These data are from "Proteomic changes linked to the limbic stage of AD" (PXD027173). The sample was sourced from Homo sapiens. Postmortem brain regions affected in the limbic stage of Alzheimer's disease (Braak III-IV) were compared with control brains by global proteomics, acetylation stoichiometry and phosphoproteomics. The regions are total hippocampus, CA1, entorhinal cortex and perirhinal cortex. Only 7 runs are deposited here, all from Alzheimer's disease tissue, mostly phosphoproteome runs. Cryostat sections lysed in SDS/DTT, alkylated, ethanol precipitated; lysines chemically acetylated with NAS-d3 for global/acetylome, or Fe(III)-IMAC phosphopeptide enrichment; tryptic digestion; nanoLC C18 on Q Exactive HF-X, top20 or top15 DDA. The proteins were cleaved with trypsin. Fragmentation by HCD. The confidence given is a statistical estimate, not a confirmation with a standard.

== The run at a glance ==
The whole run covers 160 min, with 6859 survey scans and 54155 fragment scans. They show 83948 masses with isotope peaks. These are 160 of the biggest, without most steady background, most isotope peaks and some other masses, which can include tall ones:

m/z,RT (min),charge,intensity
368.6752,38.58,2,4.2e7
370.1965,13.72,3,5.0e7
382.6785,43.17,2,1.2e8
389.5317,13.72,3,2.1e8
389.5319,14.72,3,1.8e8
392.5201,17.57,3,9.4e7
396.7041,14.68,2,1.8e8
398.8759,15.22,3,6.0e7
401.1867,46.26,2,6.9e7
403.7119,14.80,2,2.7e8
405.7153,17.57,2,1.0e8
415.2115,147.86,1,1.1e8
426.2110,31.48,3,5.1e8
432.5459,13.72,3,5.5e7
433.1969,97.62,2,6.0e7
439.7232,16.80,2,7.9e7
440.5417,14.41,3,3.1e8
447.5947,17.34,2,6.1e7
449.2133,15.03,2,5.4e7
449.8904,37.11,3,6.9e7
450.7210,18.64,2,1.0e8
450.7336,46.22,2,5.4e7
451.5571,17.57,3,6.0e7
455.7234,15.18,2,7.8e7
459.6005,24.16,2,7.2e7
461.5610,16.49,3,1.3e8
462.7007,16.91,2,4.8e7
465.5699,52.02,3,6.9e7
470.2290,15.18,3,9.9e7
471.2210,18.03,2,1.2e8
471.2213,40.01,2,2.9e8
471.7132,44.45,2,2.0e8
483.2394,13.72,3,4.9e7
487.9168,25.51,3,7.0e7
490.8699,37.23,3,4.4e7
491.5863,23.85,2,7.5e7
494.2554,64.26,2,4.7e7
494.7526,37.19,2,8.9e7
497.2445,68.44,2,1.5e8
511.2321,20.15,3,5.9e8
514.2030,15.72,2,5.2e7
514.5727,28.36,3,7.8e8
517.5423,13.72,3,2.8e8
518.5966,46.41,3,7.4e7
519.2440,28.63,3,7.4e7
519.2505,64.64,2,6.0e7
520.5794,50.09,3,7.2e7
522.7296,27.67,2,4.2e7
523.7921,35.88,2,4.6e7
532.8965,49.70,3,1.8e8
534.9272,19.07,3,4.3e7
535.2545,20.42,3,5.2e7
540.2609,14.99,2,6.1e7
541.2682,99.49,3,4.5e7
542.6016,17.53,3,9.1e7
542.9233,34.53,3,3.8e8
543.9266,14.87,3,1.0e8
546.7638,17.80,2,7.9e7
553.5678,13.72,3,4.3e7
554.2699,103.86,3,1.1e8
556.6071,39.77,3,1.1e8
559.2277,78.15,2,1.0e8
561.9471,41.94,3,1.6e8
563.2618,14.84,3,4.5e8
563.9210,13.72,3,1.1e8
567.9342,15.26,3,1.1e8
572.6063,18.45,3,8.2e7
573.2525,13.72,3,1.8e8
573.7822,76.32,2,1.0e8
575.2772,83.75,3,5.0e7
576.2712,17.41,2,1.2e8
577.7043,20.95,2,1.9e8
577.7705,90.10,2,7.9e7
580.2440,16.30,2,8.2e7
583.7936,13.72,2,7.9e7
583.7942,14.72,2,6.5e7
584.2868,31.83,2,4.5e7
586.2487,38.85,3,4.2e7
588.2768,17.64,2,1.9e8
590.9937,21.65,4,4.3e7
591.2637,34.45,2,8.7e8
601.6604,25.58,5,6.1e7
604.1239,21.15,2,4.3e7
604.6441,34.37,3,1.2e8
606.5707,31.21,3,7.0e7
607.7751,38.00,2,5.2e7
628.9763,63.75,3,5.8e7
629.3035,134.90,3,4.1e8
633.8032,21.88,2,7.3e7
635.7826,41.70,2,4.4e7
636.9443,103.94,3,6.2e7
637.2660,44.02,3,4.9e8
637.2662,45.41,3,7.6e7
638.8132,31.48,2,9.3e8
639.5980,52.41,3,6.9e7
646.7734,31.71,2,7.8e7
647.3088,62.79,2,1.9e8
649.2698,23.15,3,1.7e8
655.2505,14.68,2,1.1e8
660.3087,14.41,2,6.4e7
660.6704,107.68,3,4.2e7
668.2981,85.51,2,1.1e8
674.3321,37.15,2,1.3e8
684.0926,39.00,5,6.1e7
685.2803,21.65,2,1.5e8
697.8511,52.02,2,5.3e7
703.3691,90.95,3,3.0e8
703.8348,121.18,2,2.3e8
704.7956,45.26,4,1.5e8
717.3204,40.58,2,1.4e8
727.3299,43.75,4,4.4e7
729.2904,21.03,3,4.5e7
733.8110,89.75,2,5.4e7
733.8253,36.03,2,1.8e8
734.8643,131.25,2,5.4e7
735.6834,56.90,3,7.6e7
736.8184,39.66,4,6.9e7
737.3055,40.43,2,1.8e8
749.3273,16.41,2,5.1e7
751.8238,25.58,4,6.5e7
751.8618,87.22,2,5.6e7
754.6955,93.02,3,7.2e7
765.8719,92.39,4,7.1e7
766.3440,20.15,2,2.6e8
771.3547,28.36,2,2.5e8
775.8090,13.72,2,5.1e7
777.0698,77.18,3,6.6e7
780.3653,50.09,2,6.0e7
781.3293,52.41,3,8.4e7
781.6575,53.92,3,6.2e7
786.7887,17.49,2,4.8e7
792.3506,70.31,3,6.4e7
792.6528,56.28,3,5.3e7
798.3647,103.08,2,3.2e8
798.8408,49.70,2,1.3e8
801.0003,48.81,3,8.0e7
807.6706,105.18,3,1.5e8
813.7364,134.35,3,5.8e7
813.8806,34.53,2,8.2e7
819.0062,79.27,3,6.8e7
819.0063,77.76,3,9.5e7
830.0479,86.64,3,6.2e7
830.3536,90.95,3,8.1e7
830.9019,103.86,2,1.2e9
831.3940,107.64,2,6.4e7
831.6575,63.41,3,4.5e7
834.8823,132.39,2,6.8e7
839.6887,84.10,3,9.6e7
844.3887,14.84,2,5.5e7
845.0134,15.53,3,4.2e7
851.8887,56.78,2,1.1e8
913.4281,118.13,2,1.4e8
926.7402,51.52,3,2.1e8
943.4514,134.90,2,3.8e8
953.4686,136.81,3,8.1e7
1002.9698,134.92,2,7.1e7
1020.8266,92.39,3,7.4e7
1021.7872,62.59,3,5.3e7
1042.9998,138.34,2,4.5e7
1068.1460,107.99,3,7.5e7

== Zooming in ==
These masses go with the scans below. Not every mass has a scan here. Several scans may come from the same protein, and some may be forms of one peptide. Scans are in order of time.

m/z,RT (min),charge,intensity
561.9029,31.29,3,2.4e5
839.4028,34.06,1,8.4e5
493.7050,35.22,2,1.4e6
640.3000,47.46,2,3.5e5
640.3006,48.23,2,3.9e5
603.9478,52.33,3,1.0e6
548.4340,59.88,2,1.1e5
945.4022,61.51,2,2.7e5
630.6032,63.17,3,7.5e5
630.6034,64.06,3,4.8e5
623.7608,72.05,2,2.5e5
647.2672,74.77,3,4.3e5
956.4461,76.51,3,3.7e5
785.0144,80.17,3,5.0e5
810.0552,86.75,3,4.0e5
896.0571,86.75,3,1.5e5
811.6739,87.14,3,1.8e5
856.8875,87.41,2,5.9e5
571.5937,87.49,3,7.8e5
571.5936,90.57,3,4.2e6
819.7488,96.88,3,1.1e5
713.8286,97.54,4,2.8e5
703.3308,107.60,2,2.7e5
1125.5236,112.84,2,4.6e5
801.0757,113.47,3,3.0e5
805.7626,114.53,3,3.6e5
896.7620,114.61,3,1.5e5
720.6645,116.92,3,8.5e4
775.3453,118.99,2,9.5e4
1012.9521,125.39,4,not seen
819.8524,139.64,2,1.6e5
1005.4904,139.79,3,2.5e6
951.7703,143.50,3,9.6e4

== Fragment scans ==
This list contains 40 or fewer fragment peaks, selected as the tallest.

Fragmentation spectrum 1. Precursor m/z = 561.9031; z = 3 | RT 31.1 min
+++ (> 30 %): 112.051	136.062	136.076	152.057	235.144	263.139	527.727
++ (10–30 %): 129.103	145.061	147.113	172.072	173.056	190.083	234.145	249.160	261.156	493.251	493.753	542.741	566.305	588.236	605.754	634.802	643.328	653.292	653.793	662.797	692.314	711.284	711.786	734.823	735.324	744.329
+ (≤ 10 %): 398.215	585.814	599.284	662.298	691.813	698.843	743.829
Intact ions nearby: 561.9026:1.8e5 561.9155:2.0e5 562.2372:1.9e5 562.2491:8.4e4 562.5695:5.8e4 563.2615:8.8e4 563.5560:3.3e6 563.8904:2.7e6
First choice: VYISS(+79.97)PHSS(+79.97)PAHNK
Reliability: 0.55
Next best: VYISS(+79.97)PHS(+79.97)SPAHNK [0.25]; VYIS(+79.97)SPHSS(+79.97)PAHNK [0.10]
Too few site-determining ions to place the modification firmly.
Protein: WD repeat-containing protein 11 (WDR11, Q9BZH6)
Interpreted peaks (best match): 235.144 a2, 136.076 imm(Y), 263.139 b2, 527.727 y9^2+, 129.103 y1-H2O, 566.305 y5, 711.786 y12^2+ 13C, 147.113 y1, 711.284 y12^2+, 261.156 y2, 662.797 y12-H3PO4^2+ 13C, 744.329 y13-H3PO4^2+ 13C, 605.754 y11-H3PO4^2+, 743.829 y13-H3PO4^2+, 398.215 y3, 662.298 y12-H3PO4^2+

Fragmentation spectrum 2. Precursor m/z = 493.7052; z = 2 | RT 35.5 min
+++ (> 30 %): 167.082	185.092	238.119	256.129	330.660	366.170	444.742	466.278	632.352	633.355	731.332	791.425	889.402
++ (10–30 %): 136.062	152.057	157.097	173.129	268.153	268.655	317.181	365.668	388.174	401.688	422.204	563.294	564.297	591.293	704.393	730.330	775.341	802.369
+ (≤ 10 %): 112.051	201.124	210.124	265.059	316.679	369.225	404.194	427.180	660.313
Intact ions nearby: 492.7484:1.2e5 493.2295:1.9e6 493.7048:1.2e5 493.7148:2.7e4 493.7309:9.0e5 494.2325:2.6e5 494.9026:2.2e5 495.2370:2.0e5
First choice: LDS(+79.97)PTMSR
Reliability: 0.90
Protein: Sodium/hydrogen exchanger 1 (SLC9A1, P19634)
Interpreted peaks: 330.660 y6-H3PO4^2+, 591.293 y5, 775.341 y7-H3PO4, 388.174 y7-H3PO4^2+, 660.313 y6-H3PO4, 201.124 a2

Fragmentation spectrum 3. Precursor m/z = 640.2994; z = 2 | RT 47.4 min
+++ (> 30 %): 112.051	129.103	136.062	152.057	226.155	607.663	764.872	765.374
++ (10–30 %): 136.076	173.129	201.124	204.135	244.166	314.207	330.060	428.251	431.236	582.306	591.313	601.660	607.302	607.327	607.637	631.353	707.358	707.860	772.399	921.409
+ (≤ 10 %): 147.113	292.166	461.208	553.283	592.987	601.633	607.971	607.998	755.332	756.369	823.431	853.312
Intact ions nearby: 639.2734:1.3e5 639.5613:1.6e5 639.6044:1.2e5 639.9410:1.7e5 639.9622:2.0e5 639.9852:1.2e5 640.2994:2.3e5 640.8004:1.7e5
First choice: SIIIHT(+79.97)SEDGK
Reliability: 0.50
Next best: SIIIHTS(+79.97)EDGK [0.40]
Too few site-determining ions to place the modification firmly.
Protein: Cannabinoid receptor 1 (CNR1, P21554)
Interpreted peaks (best match): 129.103 y1-H2O, 173.129 a2, 591.313 prec-H3PO4^2+, 201.124 b2, 314.207 b3, 204.135 y2, 147.113 y1, 755.332 y7-H3PO4, 853.312 y7

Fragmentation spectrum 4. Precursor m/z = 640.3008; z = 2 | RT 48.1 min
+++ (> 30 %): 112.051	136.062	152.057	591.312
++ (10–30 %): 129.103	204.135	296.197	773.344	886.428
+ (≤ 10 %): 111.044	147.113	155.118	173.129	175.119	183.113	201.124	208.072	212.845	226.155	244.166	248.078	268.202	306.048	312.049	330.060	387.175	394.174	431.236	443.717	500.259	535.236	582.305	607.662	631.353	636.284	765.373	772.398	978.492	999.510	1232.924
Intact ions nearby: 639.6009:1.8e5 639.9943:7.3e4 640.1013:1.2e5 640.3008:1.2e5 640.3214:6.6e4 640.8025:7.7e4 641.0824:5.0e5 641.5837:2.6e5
First choice: S(+79.97)IIIHTSEDGK
Reliability: 0.99
Protein: Cannabinoid receptor 1 (CNR1, P21554)
Interpreted peaks: 591.312 prec-H3PO4^2+, 129.103 y1-H2O, 773.344 y7, 204.135 y2, 296.197 b3-H3PO4, 886.428 y8, 500.259 y9^2+, 978.492 b9-H3PO4, 636.284 y6, 147.113 y1, 183.113 b2-H3PO4, 394.174 b3, 535.236 y5, 387.175 y7^2+, 443.717 y8^2+, 999.510 y9

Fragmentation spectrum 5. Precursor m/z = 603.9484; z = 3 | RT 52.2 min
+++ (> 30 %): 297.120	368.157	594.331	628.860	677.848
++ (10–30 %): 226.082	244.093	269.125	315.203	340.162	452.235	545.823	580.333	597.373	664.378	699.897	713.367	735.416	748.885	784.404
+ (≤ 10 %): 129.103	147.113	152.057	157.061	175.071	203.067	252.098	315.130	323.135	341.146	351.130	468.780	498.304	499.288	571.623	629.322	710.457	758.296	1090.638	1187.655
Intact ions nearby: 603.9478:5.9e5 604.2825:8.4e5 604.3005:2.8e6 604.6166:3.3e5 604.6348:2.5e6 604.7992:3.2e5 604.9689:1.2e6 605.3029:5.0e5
First choice: SDDSKSSS(+79.97)PELVTHLK
Reliability: 0.45
Next best: SDDS(+79.97)KSSSPELVTHLK [0.15]; SDDSKS(+79.97)SSPELVTHLK [0.10]; SDDSKSS(+79.97)SPELVTHLK [0.10]
Too few site-determining ions to place the modification firmly.
Protein: Rho GTPase-activating protein 1 (ARHGAP1, Q07960)
Interpreted peaks (best match): 597.373 y5, 710.457 y6, 129.103 y1-H2O, 203.067 b2, 498.304 y4, 175.071 a2, 468.780 y8^2+, 147.113 y1

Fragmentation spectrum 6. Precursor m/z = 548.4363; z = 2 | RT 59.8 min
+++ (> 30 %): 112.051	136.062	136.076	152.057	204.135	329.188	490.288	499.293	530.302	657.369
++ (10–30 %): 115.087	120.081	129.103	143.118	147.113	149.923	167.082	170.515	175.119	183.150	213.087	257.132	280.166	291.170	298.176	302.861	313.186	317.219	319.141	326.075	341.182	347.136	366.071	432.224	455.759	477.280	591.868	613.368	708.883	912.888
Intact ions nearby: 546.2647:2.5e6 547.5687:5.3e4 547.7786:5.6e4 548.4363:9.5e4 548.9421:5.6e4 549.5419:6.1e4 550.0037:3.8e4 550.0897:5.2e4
First choice: no reliable match

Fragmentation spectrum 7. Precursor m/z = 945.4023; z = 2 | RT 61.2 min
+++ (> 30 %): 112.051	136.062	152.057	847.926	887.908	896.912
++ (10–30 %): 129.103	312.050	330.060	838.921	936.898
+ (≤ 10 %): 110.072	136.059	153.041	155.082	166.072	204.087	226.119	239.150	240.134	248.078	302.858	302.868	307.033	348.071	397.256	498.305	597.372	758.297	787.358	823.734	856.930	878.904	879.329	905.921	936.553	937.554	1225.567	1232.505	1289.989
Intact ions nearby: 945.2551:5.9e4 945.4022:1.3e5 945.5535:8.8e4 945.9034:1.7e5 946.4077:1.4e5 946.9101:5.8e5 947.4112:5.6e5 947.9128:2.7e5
First choice: S(+79.97)DDSKSSS(+79.97)PELVTHLK
Reliability: 0.35
Next best: S(+79.97)DDSKS(+79.97)SSPELVTHLK [0.20]; S(+79.97)DDSKSS(+79.97)SPELVTHLK [0.20]; S(+79.97)DDS(+79.97)KSSSPELVTHLK [0.05]; other [0.20]
Too few site-determining ions to place the modification firmly.
Protein: Rho GTPase-activating protein 1 (ARHGAP1, Q07960)
Interpreted peaks (best match): 129.103 y1-H2O, 936.898 prec-NH3^2+, 498.305 y4, 597.372 y5, 936.553 y8, 397.256 y3, 110.072 imm(H)

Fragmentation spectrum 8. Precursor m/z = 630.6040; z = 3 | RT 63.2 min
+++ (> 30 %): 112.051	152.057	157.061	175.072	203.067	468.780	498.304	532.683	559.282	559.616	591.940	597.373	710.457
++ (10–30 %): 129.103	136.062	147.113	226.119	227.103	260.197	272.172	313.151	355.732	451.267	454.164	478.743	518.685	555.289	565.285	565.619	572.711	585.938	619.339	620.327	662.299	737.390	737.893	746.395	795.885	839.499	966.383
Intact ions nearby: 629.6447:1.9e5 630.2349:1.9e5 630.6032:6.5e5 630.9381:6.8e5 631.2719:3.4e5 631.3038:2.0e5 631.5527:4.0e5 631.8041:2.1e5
First choice: SDDS(+79.97)KSSS(+79.97)PELVTHLK
Reliability: 0.30
Next best: SDDSKS(+79.97)SS(+79.97)PELVTHLK [0.25]; SDDSKSS(+79.97)S(+79.97)PELVTHLK [0.20]; SDDS(+79.97)KSS(+79.97)SPELVTHLK [0.10]; other [0.15]
Too few site-determining ions to place the modification firmly.
Protein: Rho GTPase-activating protein 1 (ARHGAP1, Q07960), if the peptide is right
Interpreted peaks (best match): 597.373 y5, 710.457 y6, 498.304 y4, 203.067 b2, 175.072 a2, 468.780 y8^2+, 129.103 y1-H2O, 355.732 y6^2+, 260.197 y2, 147.113 y1, 839.499 y7, 451.267 LVTH internal

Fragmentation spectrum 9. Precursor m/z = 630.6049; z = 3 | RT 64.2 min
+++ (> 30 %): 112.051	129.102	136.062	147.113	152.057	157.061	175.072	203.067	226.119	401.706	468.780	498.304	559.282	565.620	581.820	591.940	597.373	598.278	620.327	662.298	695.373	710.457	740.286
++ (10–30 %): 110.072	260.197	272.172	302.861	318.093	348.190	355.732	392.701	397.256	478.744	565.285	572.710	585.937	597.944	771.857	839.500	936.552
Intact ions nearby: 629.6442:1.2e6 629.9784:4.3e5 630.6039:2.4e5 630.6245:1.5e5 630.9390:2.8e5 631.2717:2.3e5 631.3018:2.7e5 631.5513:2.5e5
First choice: SDDSKS(+79.97)SS(+79.97)PELVTHLK
Reliability: 0.30
Next best: SDDS(+79.97)KSSS(+79.97)PELVTHLK [0.25]; SDDSKSS(+79.97)S(+79.97)PELVTHLK [0.20]; SDDSKS(+79.97)S(+79.97)SPELVTHLK [0.10]; other [0.15]
Too few site-determining ions to place the modification firmly.
Protein: Rho GTPase-activating protein 1 (ARHGAP1, Q07960)
Interpreted peaks (best match): 710.457 y6, 597.373 y5, 498.304 y4, 203.067 b2, 129.102 y1-H2O, 468.780 y8^2+, 175.072 a2, 147.113 y1, 598.278 prec-H3PO4^3+ 13C, 839.500 y7, 260.197 y2, 110.072 imm(H), 318.093 b3, 397.256 y3, 597.944 prec-H3PO4^3+, 355.732 y6^2+, 936.552 y8

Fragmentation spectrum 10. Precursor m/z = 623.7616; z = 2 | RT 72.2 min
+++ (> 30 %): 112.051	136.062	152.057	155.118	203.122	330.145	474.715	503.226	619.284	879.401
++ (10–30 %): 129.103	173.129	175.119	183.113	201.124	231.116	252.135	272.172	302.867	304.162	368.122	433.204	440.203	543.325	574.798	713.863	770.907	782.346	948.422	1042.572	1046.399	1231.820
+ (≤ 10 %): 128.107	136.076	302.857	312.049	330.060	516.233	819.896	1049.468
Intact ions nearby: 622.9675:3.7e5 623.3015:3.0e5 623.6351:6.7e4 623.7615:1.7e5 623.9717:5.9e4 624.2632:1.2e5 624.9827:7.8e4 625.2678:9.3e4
First choice: VTS(+79.97)PYWEER
Reliability: 0.99
Protein: Ubiquitin carboxyl-terminal hydrolase CYLD (CYLD, Q9NQC7)
Interpreted peaks: 474.715 y7-H3PO4^2+, 879.401 y6, 619.284 y4, 948.422 y7-H3PO4, 173.129 a2, 782.346 y5, 201.124 b2, 304.162 y2, 440.203 y6^2+, 175.119 y1, 1046.399 y7, 183.113 b2-H2O, 433.204 y3, 368.122 b3, 136.076 imm(Y), 1049.468 y8-H3PO4

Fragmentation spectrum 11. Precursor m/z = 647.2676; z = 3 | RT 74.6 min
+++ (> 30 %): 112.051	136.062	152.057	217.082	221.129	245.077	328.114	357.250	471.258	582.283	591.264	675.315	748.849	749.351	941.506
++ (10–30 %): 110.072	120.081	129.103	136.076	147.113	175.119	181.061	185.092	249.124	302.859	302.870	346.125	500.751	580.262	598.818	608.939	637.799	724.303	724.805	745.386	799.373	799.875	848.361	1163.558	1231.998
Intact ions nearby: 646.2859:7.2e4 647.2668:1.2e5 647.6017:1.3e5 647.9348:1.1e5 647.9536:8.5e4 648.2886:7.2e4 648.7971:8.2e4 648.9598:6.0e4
First choice: DETFGEYS(+79.97)DSDEKPLK
Reliability: 0.60
Next best: DETFGEYSDS(+79.97)DEKPLK [0.25]
Too few site-determining ions to place the modification firmly.
Protein: Neural cell adhesion molecule L1-like protein (CHL1, O00533)
Interpreted peaks (best match): 217.082 a2, 245.077 b2, 675.315 y12-H3PO4^2+, 221.129 TF-CO internal, 357.250 y3, 749.351 y13-H3PO4^2+ 13C, 328.114 b3-H2O, 748.849 y13-H3PO4^2+, 582.283 y10-H3PO4^2+, 129.103 y1-H2O, 799.875 y14-H3PO4^2+ 13C, 120.081 imm(F), 346.125 b3, 724.805 y12^2+ 13C, 724.303 y12^2+, 147.113 y1, 799.373 y14-H3PO4^2+, 848.361 y14^2+, 1163.558 y10-H3PO4, 249.124 TF internal, 500.751 y9-H3PO4^2+, 136.076 imm(Y)

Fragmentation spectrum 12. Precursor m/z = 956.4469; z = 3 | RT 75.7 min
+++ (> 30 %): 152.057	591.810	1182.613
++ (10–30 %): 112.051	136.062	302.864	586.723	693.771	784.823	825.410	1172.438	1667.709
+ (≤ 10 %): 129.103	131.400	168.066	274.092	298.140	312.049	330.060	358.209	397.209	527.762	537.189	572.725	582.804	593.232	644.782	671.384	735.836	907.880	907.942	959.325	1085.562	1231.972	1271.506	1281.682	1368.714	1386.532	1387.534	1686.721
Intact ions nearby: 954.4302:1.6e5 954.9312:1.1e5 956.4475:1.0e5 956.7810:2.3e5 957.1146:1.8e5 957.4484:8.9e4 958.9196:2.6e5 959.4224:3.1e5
First choice: AAHDES(+79.97)PGNNVVDISVPPTTDGQKPNK
Reliability: 0.90
Protein: Ras-related protein Rab-11B (RAB11B, Q15907)
Interpreted peaks: 591.810 y11^2+, 1182.613 y11, 693.771 b13^2+, 586.723 b11^2+, 784.823 b15-H2O^2+, 1667.709 b16-H2O, 1172.438 b11, 1085.562 y10, 593.232 b6-H3PO4, 358.209 y3, 1368.714 y13, 1271.506 b12, 1281.682 y12, 644.782 b13-H3PO4^2+, 1387.534 b13 13C, 1386.532 b13, 537.189 b10^2+, 671.384 y6, 397.209 PPTT internal, 129.103 y1-H2O, 582.804 y11-H2O^2+, 959.325 b9

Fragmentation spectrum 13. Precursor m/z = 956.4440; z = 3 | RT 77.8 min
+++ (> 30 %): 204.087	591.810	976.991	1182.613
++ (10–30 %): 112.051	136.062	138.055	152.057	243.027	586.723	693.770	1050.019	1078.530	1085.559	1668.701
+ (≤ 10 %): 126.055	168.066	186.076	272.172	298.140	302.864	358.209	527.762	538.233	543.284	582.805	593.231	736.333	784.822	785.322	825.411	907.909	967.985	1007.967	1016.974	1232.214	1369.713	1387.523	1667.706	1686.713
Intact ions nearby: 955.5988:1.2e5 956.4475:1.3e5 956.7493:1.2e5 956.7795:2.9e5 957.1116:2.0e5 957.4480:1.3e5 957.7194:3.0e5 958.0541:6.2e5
The same precursor as scan 12, but 2 min later. The peaks in common include scan 12's b11^2+, b13^2+, y3, y10, y11 and y11^2+.
First choice: AAHDES(+79.97)PGNNVVDISVPPTTDGQKPNK
Reliability: 0.60
Next best: other [0.40]
Protein: Ras-related protein Rab-11B (RAB11B, Q15907), if the peptide is right
Interpreted peaks: 1182.613 y11, 591.810 y11^2+, 586.723 b11^2+, 693.770 b13^2+, 1668.701 b16-NH3, 1085.559 y10, 785.322 b15-NH3^2+, 593.231 b6-H3PO4, 784.822 b15-H2O^2+, 1667.706 b16-H2O, 582.805 y11-H2O^2+, 543.284 y10^2+, 358.209 y3

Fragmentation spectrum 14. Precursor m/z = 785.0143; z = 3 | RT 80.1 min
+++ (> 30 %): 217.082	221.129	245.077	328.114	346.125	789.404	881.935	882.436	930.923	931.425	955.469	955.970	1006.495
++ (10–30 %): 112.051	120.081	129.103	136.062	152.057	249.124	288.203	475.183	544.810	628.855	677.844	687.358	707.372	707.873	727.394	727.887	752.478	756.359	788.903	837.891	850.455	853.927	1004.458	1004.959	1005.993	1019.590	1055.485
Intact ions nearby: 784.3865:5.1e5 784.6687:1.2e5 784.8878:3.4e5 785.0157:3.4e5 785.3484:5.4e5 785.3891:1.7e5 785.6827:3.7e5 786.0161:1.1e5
First choice: DETFGEYSDSDEKPLKGS(+79.97)LR
Reliability: 0.90
Protein: Neural cell adhesion molecule L1-like protein (CHL1, O00533)
Interpreted peaks: 882.436 y16-H3PO4^2+ 13C, 881.935 y16-H3PO4^2+, 245.077 b2, 931.425 y16^2+ 13C, 955.970 y17-H3PO4^2+ 13C, 346.125 b3, 328.114 b3-H2O, 217.082 a2, 930.923 y16^2+, 1006.495 y18-H3PO4^2+ 13C, 789.404 y14-H3PO4^2+ 13C, 221.129 TF-CO internal, 955.469 y17-H3PO4^2+, 788.903 y14-H3PO4^2+, 1004.959 y17^2+ 13C, 120.081 imm(F), 837.891 y14^2+, 1005.993 y18-H3PO4^2+, 707.873 y13-H3PO4^2+ 13C, 707.372 y13-H3PO4^2+, 752.478 y7-H3PO4, 1004.458 y17^2+, 288.203 y2, 475.183 b4-H2O, 756.359 y13^2+, 249.124 TF internal, 850.455 y7

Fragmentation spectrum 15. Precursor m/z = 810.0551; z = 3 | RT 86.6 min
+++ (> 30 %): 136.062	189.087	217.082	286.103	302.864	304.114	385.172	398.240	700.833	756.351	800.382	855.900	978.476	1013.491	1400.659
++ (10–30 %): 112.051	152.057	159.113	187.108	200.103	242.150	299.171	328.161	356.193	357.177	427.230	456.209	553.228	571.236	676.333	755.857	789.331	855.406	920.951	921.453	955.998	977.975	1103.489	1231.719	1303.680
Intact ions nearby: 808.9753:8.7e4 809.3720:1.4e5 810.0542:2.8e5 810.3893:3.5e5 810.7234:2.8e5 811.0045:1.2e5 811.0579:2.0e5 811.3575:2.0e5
First choice: SESVANLQAQPSLNSIHSS(+79.97)PGPK
Reliability: 0.70
Next best: SESVANLQAQPSLNSIHS(+79.97)SPGPK [0.15]
Too few site-determining ions to place the modification firmly.
Protein: Kalirin (KALRN, O60229)
Interpreted peaks (best match): 700.833 y13^2+, 1400.659 y13, 217.082 b2, 286.103 b3-H2O, 398.240 y4, 304.114 b3, 855.900 y16-NH3^2+, 385.172 b4-H2O, 756.351 y14-NH3^2+, 800.382 y15^2+, 978.476 y18^2+ 13C, 189.087 a2, 1013.491 y19^2+, 921.453 y17^2+ 13C, 456.209 b5-H2O, 920.951 y17^2+, 789.331 y7, 159.113 SV-CO internal, 328.161 QAQ internal, 427.230 ANLQ internal, 571.236 b6-NH3, 242.150 LQ internal, 977.975 y18^2+, 855.406 y16-H2O^2+, 200.103 QA internal, 187.108 SV internal, 755.857 y14-H2O^2+, 299.171 ANL internal, 1103.489 y10, 356.193 NLQ internal

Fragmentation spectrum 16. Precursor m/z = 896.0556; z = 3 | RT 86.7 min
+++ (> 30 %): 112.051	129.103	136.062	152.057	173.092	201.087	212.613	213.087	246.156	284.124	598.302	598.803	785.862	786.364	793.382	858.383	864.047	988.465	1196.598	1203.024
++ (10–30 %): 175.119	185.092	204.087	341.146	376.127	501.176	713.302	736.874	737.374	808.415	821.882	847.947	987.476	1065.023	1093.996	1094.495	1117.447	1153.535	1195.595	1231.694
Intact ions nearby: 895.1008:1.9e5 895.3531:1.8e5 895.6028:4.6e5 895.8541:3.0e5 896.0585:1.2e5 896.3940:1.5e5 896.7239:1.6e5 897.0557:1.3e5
First choice: DPAGC(+57.02)LNEGMAPPT(+79.97)PPKNPEEEQK
Reliability: 0.90
Protein: Kalirin (KALRN, O60229)
Interpreted peaks: 598.803 y10^2+ 13C, 785.862 y13^2+, 598.302 y10^2+, 213.087 b2, 284.124 b3, 1196.598 y10 13C, 129.103 y1-H2O, 185.092 a2, 1195.595 y10, 737.374 y13-H3PO4^2+ 13C, 501.176 b5, 376.127 PPT(+79.97) internal, 736.874 y13-H3PO4^2+, 341.146 b4

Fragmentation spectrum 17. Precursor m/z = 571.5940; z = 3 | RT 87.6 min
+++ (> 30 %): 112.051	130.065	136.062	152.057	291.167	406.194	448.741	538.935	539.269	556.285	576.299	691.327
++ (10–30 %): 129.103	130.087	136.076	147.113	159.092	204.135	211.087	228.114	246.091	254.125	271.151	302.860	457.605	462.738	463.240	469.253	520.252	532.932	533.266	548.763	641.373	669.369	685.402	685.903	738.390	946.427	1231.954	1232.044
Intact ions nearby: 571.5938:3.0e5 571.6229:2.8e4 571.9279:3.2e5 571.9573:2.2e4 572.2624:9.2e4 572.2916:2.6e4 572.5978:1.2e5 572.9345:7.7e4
First choice: NRPTSIS(+79.97)WDGLDSGK
Reliability: 0.99
Protein: Phosphatidylethanolamine-binding protein 1 (PEBP1, P30086)
Interpreted peaks: 539.269 prec-H3PO4^3+ 13C, 691.327 y7, 576.299 y6, 291.167 y3, 556.285 b5, 538.935 prec-H3PO4^3+, 406.194 y4, 159.092 imm(W), 669.369 b6, 271.151 b2, 738.390 b7-H3PO4, 129.103 y1-H2O, 520.252 b9-H3PO4^2+, 946.427 y9-H3PO4, 548.763 b10-H3PO4^2+, 254.125 b2-NH3, 641.373 a6, 469.253 b4, 462.738 b8-H3PO4^2+, 204.135 y2, 147.113 y1, 130.087 y1-NH3

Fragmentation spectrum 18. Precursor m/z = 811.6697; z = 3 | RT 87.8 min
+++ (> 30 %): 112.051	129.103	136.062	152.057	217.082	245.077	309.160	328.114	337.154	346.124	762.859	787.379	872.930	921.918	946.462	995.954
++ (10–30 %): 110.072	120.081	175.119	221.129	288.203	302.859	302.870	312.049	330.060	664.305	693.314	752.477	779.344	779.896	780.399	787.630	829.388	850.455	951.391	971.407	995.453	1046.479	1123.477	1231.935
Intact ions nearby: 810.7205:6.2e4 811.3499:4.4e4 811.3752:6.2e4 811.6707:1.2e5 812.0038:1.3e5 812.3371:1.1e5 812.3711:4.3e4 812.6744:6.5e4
First choice: DETFGEY(+79.97)SDSDEKPLKGS(+79.97)LR
Reliability: 0.40
Next best: DETFGEYS(+79.97)DSDEKPLKGS(+79.97)LR [0.25]; DETFGEYSDS(+79.97)DEKPLKGS(+79.97)LR [0.20]
Too few site-determining ions to place the modification firmly.
Protein: Neural cell adhesion molecule L1-like protein (CHL1, O00533)
Interpreted peaks (best match): 245.077 b2, 217.082 a2, 328.114 b3-H2O, 921.918 y16-H3PO4^2+, 346.124 b3, 995.954 y17-H3PO4^2+ 13C, 120.081 imm(F), 288.203 y2, 175.119 y1, 850.455 y7, 995.453 y17-H3PO4^2+, 752.477 y7-H3PO4

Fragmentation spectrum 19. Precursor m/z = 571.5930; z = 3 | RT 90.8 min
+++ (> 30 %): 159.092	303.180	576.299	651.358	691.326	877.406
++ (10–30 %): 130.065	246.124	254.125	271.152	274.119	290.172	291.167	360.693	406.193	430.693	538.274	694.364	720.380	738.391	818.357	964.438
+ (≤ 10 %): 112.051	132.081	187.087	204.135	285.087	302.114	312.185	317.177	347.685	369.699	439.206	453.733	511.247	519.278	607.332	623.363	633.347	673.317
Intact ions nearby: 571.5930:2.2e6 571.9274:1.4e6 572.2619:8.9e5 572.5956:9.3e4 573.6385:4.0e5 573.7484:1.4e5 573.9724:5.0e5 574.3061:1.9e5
Same precursor as scan 17, but 3 min later. A modification may sit on another residue here, which would move the fragments between the two sites. Recurring here: that scan's b2, y2, y3, y4, y6 and y7.
First choice: NRPTS(+79.97)ISWDGLDSGK
Reliability: 0.50
Next best: NRPT(+79.97)SISWDGLDSGK [0.45]
Too few site-determining ions to place the modification firmly.
Protein: Phosphatidylethanolamine-binding protein 1 (PEBP1, P30086)
Interpreted peaks (best match): 691.326 y7, 159.092 imm(W), 576.299 y6, 877.406 y8, 651.358 b6-H3PO4, 538.274 b5-H3PO4, 430.693 y8-NH3^2+, 291.167 y3, 738.391 b7-H3PO4, 406.193 y4, 271.152 b2, 964.438 y9, 818.357 b7-H2O, 246.124 SW-CO internal, 274.119 SW internal, 254.125 b2-NH3, 204.135 y2, 519.278 y5, 302.114 WD internal, 369.699 b7-H3PO4^2+, 439.206 y8^2+, 673.317 y7-H2O

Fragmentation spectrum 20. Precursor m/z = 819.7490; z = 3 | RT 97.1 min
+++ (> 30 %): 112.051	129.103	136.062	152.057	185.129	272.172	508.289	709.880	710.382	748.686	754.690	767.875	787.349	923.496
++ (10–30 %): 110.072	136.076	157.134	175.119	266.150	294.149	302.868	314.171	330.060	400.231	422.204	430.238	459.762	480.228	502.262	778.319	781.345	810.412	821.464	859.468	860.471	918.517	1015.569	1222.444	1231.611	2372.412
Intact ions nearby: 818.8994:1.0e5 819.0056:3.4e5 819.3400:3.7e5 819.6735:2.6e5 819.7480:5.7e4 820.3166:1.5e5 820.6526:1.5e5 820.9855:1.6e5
First choice: ASGSHGSLLLPPASS(+79.97)PPPPQVPQR
Reliability: 0.65
Next best: ASGSHGSLLLPPAS(+79.97)SPPPPQVPQR [0.20]
Too few site-determining ions to place the modification firmly.
Protein: Potassium/sodium hyperpolarization-activated cyclic nucleotide-gated channel 4 (HCN4, Q9Y3Q4)
Interpreted peaks (best match): 923.496 b10, 767.875 y14^2+, 508.289 y9^2+, 266.150 PPA internal, 810.412 b9, 918.517 y8, 400.231 y3, 1015.569 y9, 459.762 y8^2+, 175.119 y1, 821.464 y7, 110.072 imm(H)

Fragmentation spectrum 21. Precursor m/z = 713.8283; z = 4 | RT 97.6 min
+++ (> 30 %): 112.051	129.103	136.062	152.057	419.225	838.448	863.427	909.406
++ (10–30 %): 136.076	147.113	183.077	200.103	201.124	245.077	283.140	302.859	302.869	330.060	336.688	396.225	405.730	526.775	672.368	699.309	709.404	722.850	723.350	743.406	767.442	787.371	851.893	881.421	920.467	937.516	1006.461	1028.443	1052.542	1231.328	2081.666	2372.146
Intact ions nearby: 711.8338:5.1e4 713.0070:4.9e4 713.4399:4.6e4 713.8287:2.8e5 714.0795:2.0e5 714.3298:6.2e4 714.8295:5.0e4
First choice: LPVHVYEVDEEVDKDEDAAS(+79.97)LGSQK
Reliability: 0.90
Protein: Dedicator of cytokinesis protein 9 (DOCK9, Q9BZ29)
Interpreted peaks: 419.225 y4, 129.103 y1-H2O, 838.448 b7, 909.406 y17-H3PO4^2+, 1006.461 b17^2+, 526.775 b9^2+, 136.076 imm(Y), 937.516 b8, 699.309 y6, 787.371 y15-H3PO4^2+, 336.688 y7-H3PO4^2+, 1052.542 b9, 147.113 y1, 723.350 y14-H3PO4^2+ 13C, 709.404 b6, 722.850 y14-H3PO4^2+, 743.406 y8-H3PO4, 851.893 y16-H3PO4^2+, 672.368 y7-H3PO4

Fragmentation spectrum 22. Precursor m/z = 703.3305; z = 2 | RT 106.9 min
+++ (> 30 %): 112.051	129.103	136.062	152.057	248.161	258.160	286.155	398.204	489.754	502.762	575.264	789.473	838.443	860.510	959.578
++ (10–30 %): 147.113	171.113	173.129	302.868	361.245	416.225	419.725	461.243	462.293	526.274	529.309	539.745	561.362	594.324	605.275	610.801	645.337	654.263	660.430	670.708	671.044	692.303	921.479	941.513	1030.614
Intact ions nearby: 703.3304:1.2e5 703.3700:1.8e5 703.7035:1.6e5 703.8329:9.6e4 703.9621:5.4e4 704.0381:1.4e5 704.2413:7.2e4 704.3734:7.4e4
First choice: WVTT(+79.97)PPDIPGSR
Reliability: 0.85
Next best: other [0.15]
Protein: Mitochondrial outer membrane protein SLC25A46 (SLC25A46, Q96AG3)
Interpreted peaks: 838.443 y8, 258.160 a2, 286.155 b2, 419.725 y8^2+, 416.225 y4, 461.243 y9-H3PO4^2+, 529.309 y5, 921.479 y9-H3PO4

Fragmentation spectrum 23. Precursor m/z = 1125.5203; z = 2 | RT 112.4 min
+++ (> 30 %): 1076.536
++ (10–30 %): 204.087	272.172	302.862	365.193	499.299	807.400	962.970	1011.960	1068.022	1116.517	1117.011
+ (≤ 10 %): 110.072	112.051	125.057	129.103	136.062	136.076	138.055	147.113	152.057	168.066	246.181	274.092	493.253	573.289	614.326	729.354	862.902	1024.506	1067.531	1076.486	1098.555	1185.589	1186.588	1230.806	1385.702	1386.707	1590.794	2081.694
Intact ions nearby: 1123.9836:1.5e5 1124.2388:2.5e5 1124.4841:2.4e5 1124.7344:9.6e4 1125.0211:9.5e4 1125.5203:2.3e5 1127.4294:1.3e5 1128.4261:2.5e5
First choice: no peptide assigned

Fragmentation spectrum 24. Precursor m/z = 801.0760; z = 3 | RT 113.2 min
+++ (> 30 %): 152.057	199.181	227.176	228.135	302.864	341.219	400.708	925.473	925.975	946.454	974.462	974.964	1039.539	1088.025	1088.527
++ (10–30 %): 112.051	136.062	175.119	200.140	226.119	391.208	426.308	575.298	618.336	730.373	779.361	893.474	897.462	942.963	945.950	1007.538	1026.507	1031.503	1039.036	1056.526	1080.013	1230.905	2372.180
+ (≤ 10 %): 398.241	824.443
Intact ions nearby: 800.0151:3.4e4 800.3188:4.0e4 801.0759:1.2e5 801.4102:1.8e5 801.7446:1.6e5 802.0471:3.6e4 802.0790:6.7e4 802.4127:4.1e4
First choice: IINLGPVHPGPLS(+79.97)PEPQPM(+15.99)GVR
Reliability: 0.90
Protein: Type 1 phosphatidylinositol 4,5-bisphosphate 4-phosphatase (PIP4P1, Q86T03)
Interpreted peaks: 199.181 a2, 341.219 b3, 1088.527 y20^2+ 13C, 227.176 b2, 925.975 y18-H3PO4^2+ 13C, 974.964 y18^2+ 13C, 974.462 y18^2+, 925.473 y18-H3PO4^2+, 1088.025 y20^2+, 228.135 IN internal, 400.708 y7^2+, 1039.036 y20-H3PO4^2+, 200.140 IN-CO internal, 1026.507 y9, 779.361 y14^2+, 575.298 y5, 730.373 y14-H3PO4^2+, 175.119 y1, 391.208 GPVH internal, 945.950 y17^2+, 226.119 PQ internal, 398.241 INLG internal

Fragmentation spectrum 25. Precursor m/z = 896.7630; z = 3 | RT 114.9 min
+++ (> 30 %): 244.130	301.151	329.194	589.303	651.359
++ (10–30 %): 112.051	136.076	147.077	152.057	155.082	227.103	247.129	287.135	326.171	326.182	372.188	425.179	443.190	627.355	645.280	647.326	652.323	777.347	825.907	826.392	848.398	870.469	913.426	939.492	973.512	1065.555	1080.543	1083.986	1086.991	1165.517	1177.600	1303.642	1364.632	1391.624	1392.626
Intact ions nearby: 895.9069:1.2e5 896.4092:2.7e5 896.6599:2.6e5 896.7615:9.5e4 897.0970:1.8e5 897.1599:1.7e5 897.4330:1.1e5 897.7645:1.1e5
First choice: AGGTSSPSPVVFTVGS(+79.97)PPSGSTPPQGPR
Reliability: 0.90
Protein: Serine/threonine-protein kinase ULK1 (ULK1, O75385)
Interpreted peaks: 589.303 y12^2+, 329.194 y3, 651.359 y6, 1080.543 y11, 1065.555 y22-H3PO4^2+, 326.182 y6^2+, 1303.642 y14-H3PO4, 652.323 y14-H3PO4^2+, 443.190 b6-H2O, 1177.600 y12, 973.512 y20-H3PO4^2+, 645.280 b8, 627.355 PSPVVF internal, 287.135 b4

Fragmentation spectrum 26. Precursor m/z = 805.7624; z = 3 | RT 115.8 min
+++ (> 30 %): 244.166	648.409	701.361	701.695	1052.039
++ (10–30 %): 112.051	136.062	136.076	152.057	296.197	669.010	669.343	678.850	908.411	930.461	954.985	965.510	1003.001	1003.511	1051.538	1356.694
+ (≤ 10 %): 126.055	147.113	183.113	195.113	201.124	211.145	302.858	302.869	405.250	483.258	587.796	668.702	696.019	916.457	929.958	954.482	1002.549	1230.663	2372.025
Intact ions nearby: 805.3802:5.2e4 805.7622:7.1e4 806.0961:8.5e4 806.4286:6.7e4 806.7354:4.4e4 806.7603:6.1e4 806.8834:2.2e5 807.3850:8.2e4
First choice: VTIPPPSSSVAISNHVT(+79.97)PPPIPK
Reliability: 0.60
Next best: VTIPPPSSSVAIS(+79.97)NHVTPPPIPK [0.20]; other [0.20]
Too few site-determining ions to place the modification firmly.
Protein: Adaptin ear-binding coat-associated protein 1 (NECAP1, Q8NC96), if the peptide is right
Interpreted peaks (best match): 701.695 y20^3+ 13C, 701.361 y20^3+, 648.409 y6, 1052.039 y20^2+ 13C, 244.166 y2, 1051.538 y20^2+, 296.197 b3-H2O, 201.124 b2, 183.113 b2-H2O, 1002.549 y20-H3PO4^2+, 147.113 y1, 954.482 y18^2+, 405.250 IPPP internal

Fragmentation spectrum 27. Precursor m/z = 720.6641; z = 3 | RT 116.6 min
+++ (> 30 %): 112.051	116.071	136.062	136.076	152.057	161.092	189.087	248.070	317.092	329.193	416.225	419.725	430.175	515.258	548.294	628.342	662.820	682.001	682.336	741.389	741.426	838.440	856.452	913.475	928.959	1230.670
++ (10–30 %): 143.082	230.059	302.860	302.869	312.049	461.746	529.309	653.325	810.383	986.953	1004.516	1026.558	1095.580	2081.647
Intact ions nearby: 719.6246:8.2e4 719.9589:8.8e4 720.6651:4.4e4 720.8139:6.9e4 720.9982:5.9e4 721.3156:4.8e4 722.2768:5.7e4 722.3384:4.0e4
First choice: STGSDLGHWVT(+79.97)TPPDIPGSR
Reliability: 0.35
Next best: STGSDLGHWVTT(+79.97)PPDIPGSR [0.30]; STGS(+79.97)DLGHWVTTPPDIPGSR [0.20]; other [0.15]
Too few site-determining ions to place the modification firmly.
Protein: Mitochondrial outer membrane protein SLC25A46 (SLC25A46, Q96AG3)
Interpreted peaks (best match): 419.725 y8^2+, 741.389 y7, 838.440 y8, 189.087 b2, 416.225 y4, 161.092 a2, 529.309 y5

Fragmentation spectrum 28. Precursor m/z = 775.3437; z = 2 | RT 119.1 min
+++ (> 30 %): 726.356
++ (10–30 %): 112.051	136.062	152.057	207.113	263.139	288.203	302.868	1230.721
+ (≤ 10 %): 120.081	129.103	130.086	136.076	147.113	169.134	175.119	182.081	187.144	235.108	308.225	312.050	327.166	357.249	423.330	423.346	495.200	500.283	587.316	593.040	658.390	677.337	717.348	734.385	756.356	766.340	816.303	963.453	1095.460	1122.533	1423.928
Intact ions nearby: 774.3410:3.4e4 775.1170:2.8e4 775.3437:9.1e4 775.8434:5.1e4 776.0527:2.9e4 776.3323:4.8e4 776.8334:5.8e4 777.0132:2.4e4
First choice: no peptide assigned

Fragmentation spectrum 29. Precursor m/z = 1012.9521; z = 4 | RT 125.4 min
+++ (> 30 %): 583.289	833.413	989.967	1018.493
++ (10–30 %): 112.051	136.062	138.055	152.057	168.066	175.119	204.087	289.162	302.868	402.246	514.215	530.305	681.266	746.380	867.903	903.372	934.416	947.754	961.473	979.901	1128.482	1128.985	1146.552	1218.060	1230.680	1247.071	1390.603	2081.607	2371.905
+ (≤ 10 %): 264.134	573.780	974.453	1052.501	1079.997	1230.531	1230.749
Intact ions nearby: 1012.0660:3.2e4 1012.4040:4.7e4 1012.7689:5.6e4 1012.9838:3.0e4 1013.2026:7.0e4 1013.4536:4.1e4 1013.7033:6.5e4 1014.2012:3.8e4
First choice: S(+79.97)PPYGVPTTSTPYEGPTEEPFSSGGGGSVQGQSSEQLNR
Reliability: 0.85
Next best: other [0.15]
Protein: Mitochondrial outer membrane protein SLC25A46 (SLC25A46, Q96AG3)
Interpreted peaks: 583.289 b6-H3PO4, 989.967 y20^2+, 1018.493 y9, 833.413 y7, 1146.552 y10, 1218.060 y24^2+, 289.162 y2, 530.305 y4, 175.119 y1, 746.380 y6, 402.246 y3, 681.266 b6, 867.903 y18^2+, 961.473 y8, 573.780 y10^2+, 264.134 b3-H3PO4

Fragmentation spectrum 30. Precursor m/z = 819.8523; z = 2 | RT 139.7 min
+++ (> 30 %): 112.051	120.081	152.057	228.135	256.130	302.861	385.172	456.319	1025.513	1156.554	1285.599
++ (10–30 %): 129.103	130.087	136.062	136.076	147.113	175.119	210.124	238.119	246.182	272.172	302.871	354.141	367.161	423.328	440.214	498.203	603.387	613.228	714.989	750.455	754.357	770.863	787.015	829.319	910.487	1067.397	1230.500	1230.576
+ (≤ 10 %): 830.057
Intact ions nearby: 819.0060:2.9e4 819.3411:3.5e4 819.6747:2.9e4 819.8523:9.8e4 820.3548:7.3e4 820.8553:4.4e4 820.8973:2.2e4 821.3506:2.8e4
First choice: S(+79.97)SVEMDC(+57.02)FFPLVK
Reliability: 0.50
Next best: SS(+79.97)VEMDC(+57.02)FFPLVK [0.45]
Too few site-determining ions to place the modification firmly.
Protein: Kalirin (KALRN, O60229)
Interpreted peaks (best match): 456.319 y4, 1156.554 y9, 385.172 b4-H3PO4, 1025.513 y8, 256.130 b3-H3PO4, 1285.599 y10, 120.081 imm(F), 147.113 y1, 910.487 y7, 770.863 prec-H3PO4^2+, 603.387 y5, 750.455 y6, 246.182 y2, 129.103 y1-H2O, 130.087 y1-NH3

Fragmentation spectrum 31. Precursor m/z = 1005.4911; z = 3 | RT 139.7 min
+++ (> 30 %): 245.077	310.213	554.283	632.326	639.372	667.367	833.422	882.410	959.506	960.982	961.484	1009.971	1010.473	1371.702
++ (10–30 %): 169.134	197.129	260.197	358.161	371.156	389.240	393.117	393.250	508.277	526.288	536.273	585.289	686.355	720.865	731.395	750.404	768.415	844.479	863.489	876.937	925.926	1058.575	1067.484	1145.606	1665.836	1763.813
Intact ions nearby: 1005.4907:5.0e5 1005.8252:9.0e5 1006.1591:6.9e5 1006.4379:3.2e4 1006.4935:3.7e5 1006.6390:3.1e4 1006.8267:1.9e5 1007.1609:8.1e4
First choice: EDLPVITIDPASPQS(+79.97)PESVDLVNEELK
Reliability: 0.99
Protein: Sodium/hydrogen exchanger 1 (SLC9A1, P19634)
Interpreted peaks: 882.410 y15^2+, 554.283 b5, 1010.473 y18^2+ 13C, 632.326 y5, 959.506 y8, 1371.702 y12, 961.484 y18-H3PO4^2+ 13C, 1009.971 y18^2+, 639.372 a6, 667.367 b6, 310.213 LPV internal, 960.982 y18-H3PO4^2+, 833.422 y15-H3PO4^2+, 245.077 b2, 750.404 b7-H2O, 197.129 PV internal, 1145.606 y10, 925.926 y16^2+, 536.273 b5-H2O, 863.489 b8-H2O, 169.134 PV-CO internal, 720.865 y13-H3PO4^2+, 731.395 y6, 358.161 b3, 1067.484 y19^2+, 844.479 y7, 768.415 b7, 393.117 PQS(+79.97) internal, 1058.575 y9, 876.937 y16-H3PO4^2+, 526.288 a5, 1763.813 y15, 371.156 DPAS internal, 686.355 y12^2+, 389.240 y3, 1665.836 y15-H3PO4, 260.197 y2

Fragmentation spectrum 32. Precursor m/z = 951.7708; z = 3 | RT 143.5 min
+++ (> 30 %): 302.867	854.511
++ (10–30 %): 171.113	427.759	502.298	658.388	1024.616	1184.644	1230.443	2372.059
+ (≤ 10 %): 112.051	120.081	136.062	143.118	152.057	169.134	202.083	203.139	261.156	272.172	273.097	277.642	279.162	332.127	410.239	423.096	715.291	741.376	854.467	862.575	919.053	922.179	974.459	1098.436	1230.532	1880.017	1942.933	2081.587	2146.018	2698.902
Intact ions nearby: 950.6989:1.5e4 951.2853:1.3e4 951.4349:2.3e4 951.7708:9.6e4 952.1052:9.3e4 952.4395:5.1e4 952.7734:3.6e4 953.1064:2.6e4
First choice: NSSSGVS(+79.97)PLYS(+79.97)PVSFC(+57.02)GIPVGVLQNK
Reliability: 0.45
Next best: NSS(+79.97)SGVSPLYS(+79.97)PVSFC(+57.02)GIPVGVLQNK [0.10]; NSSSGVS(+79.97)PLYSPVS(+79.97)FC(+57.02)GIPVGVLQNK [0.10]; NSSS(+79.97)GVSPLYS(+79.97)PVSFC(+57.02)GIPVGVLQNK [0.10]; other [0.25]
Too few site-determining ions to place the modification firmly.
Protein: WD repeat-containing protein 11 (WDR11, Q9BZH6), if the peptide is right
Interpreted peaks (best match): 854.511 y8, 427.759 y8^2+, 1184.644 y11, 502.298 y4, 658.388 y6, 1024.616 y10, 171.113 GI internal, 120.081 imm(F), 143.118 GI-CO internal, 261.156 y2, 202.083 b2, 974.459 b10-H3PO4

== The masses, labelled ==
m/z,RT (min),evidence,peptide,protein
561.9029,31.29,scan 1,VYISS(+79.97)PHSS(+79.97)PAHNK (site uncertain),WDR11
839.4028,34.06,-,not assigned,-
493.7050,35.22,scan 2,LDS(+79.97)PTMSR,SLC9A1
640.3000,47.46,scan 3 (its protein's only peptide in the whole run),SIIIHT(+79.97)SEDGK (site uncertain),CNR1 (rests on one peptide)
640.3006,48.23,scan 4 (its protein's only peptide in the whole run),S(+79.97)IIIHTSEDGK,CNR1 (rests on one peptide)
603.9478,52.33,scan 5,SDDSKSSS(+79.97)PELVTHLK (site uncertain),ARHGAP1
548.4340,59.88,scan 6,not assigned,-
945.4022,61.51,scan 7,S(+79.97)DDSKSSS(+79.97)PELVTHLK (site uncertain),ARHGAP1
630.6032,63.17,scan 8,SDDS(+79.97)KSSS(+79.97)PELVTHLK (only a guess),"ARHGAP1, if the peptide is right"
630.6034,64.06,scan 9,SDDSKS(+79.97)SS(+79.97)PELVTHLK (site uncertain),ARHGAP1
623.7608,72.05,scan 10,VTS(+79.97)PYWEER,CYLD
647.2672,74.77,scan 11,DETFGEYS(+79.97)DSDEKPLK (site uncertain),CHL1
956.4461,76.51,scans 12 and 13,AAHDES(+79.97)PGNNVVDISVPPTTDGQKPNK,RAB11B
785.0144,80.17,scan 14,DETFGEYSDSDEKPLKGS(+79.97)LR,CHL1
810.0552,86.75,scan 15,SESVANLQAQPSLNSIHSS(+79.97)PGPK (site uncertain),KALRN
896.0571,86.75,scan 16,DPAGC(+57.02)LNEGMAPPT(+79.97)PPKNPEEEQK,KALRN
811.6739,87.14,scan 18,DETFGEY(+79.97)SDSDEKPLKGS(+79.97)LR (site uncertain),CHL1
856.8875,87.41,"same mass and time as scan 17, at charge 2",NRPTSIS(+79.97)WDGLDSGK,PEBP1
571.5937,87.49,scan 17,NRPTSIS(+79.97)WDGLDSGK,PEBP1
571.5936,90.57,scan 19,NRPTS(+79.97)ISWDGLDSGK (site uncertain),PEBP1
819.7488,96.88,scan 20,ASGSHGSLLLPPASS(+79.97)PPPPQVPQR (site uncertain),HCN4
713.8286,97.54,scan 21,LPVHVYEVDEEVDKDEDAAS(+79.97)LGSQK,DOCK9
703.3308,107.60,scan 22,WVTT(+79.97)PPDIPGSR,SLC25A46
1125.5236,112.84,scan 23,not assigned,-
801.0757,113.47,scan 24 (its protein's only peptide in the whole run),IINLGPVHPGPLS(+79.97)PEPQPM(+15.99)GVR,PIP4P1 (rests on one peptide)
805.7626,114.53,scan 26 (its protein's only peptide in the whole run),VTIPPPSSSVAISNHVT(+79.97)PPPIPK (uncertain),"NECAP1, if the peptide is right (rests on one peptide)"
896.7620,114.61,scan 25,AGGTSSPSPVVFTVGS(+79.97)PPSGSTPPQGPR,ULK1
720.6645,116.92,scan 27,STGSDLGHWVT(+79.97)TPPDIPGSR (site uncertain),SLC25A46
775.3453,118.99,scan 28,not assigned,-
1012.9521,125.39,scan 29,S(+79.97)PPYGVPTTSTPYEGPTEEPFSSGGGGSVQGQSSEQLNR,SLC25A46
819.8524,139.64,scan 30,S(+79.97)SVEMDC(+57.02)FFPLVK (site uncertain),KALRN
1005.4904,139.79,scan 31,EDLPVITIDPASPQS(+79.97)PESVDLVNEELK,SLC9A1
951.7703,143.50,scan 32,NSSSGVS(+79.97)PLYS(+79.97)PVSFC(+57.02)GIPVGVLQNK (only a guess),"WDR11, if the peptide is right"

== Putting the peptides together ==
- Scans 2 and 31: 2 peptides of Sodium/hydrogen exchanger 1 (SLC9A1, P19634). These scans cover residues 691-698 and 712-738 of its 815 residues.
- Scans 11, 14 and 18: 2 peptides of Neural cell adhesion molecule L1-like protein (CHL1, O00533). These scans cover residues 1130-1149 of its 1208 residues.
- Scans 15, 16 and 30: 3 peptides of Kalirin (KALRN, O60229). These scans cover residues 1713-1725, 1739-1761 and 1900-1923 of its 2986 residues.
- Scans 22, 27 and 29: 3 peptides of Mitochondrial outer membrane protein SLC25A46 (SLC25A46, Q96AG3). These scans cover residues 34-53 and 61-99 of its 418 residues.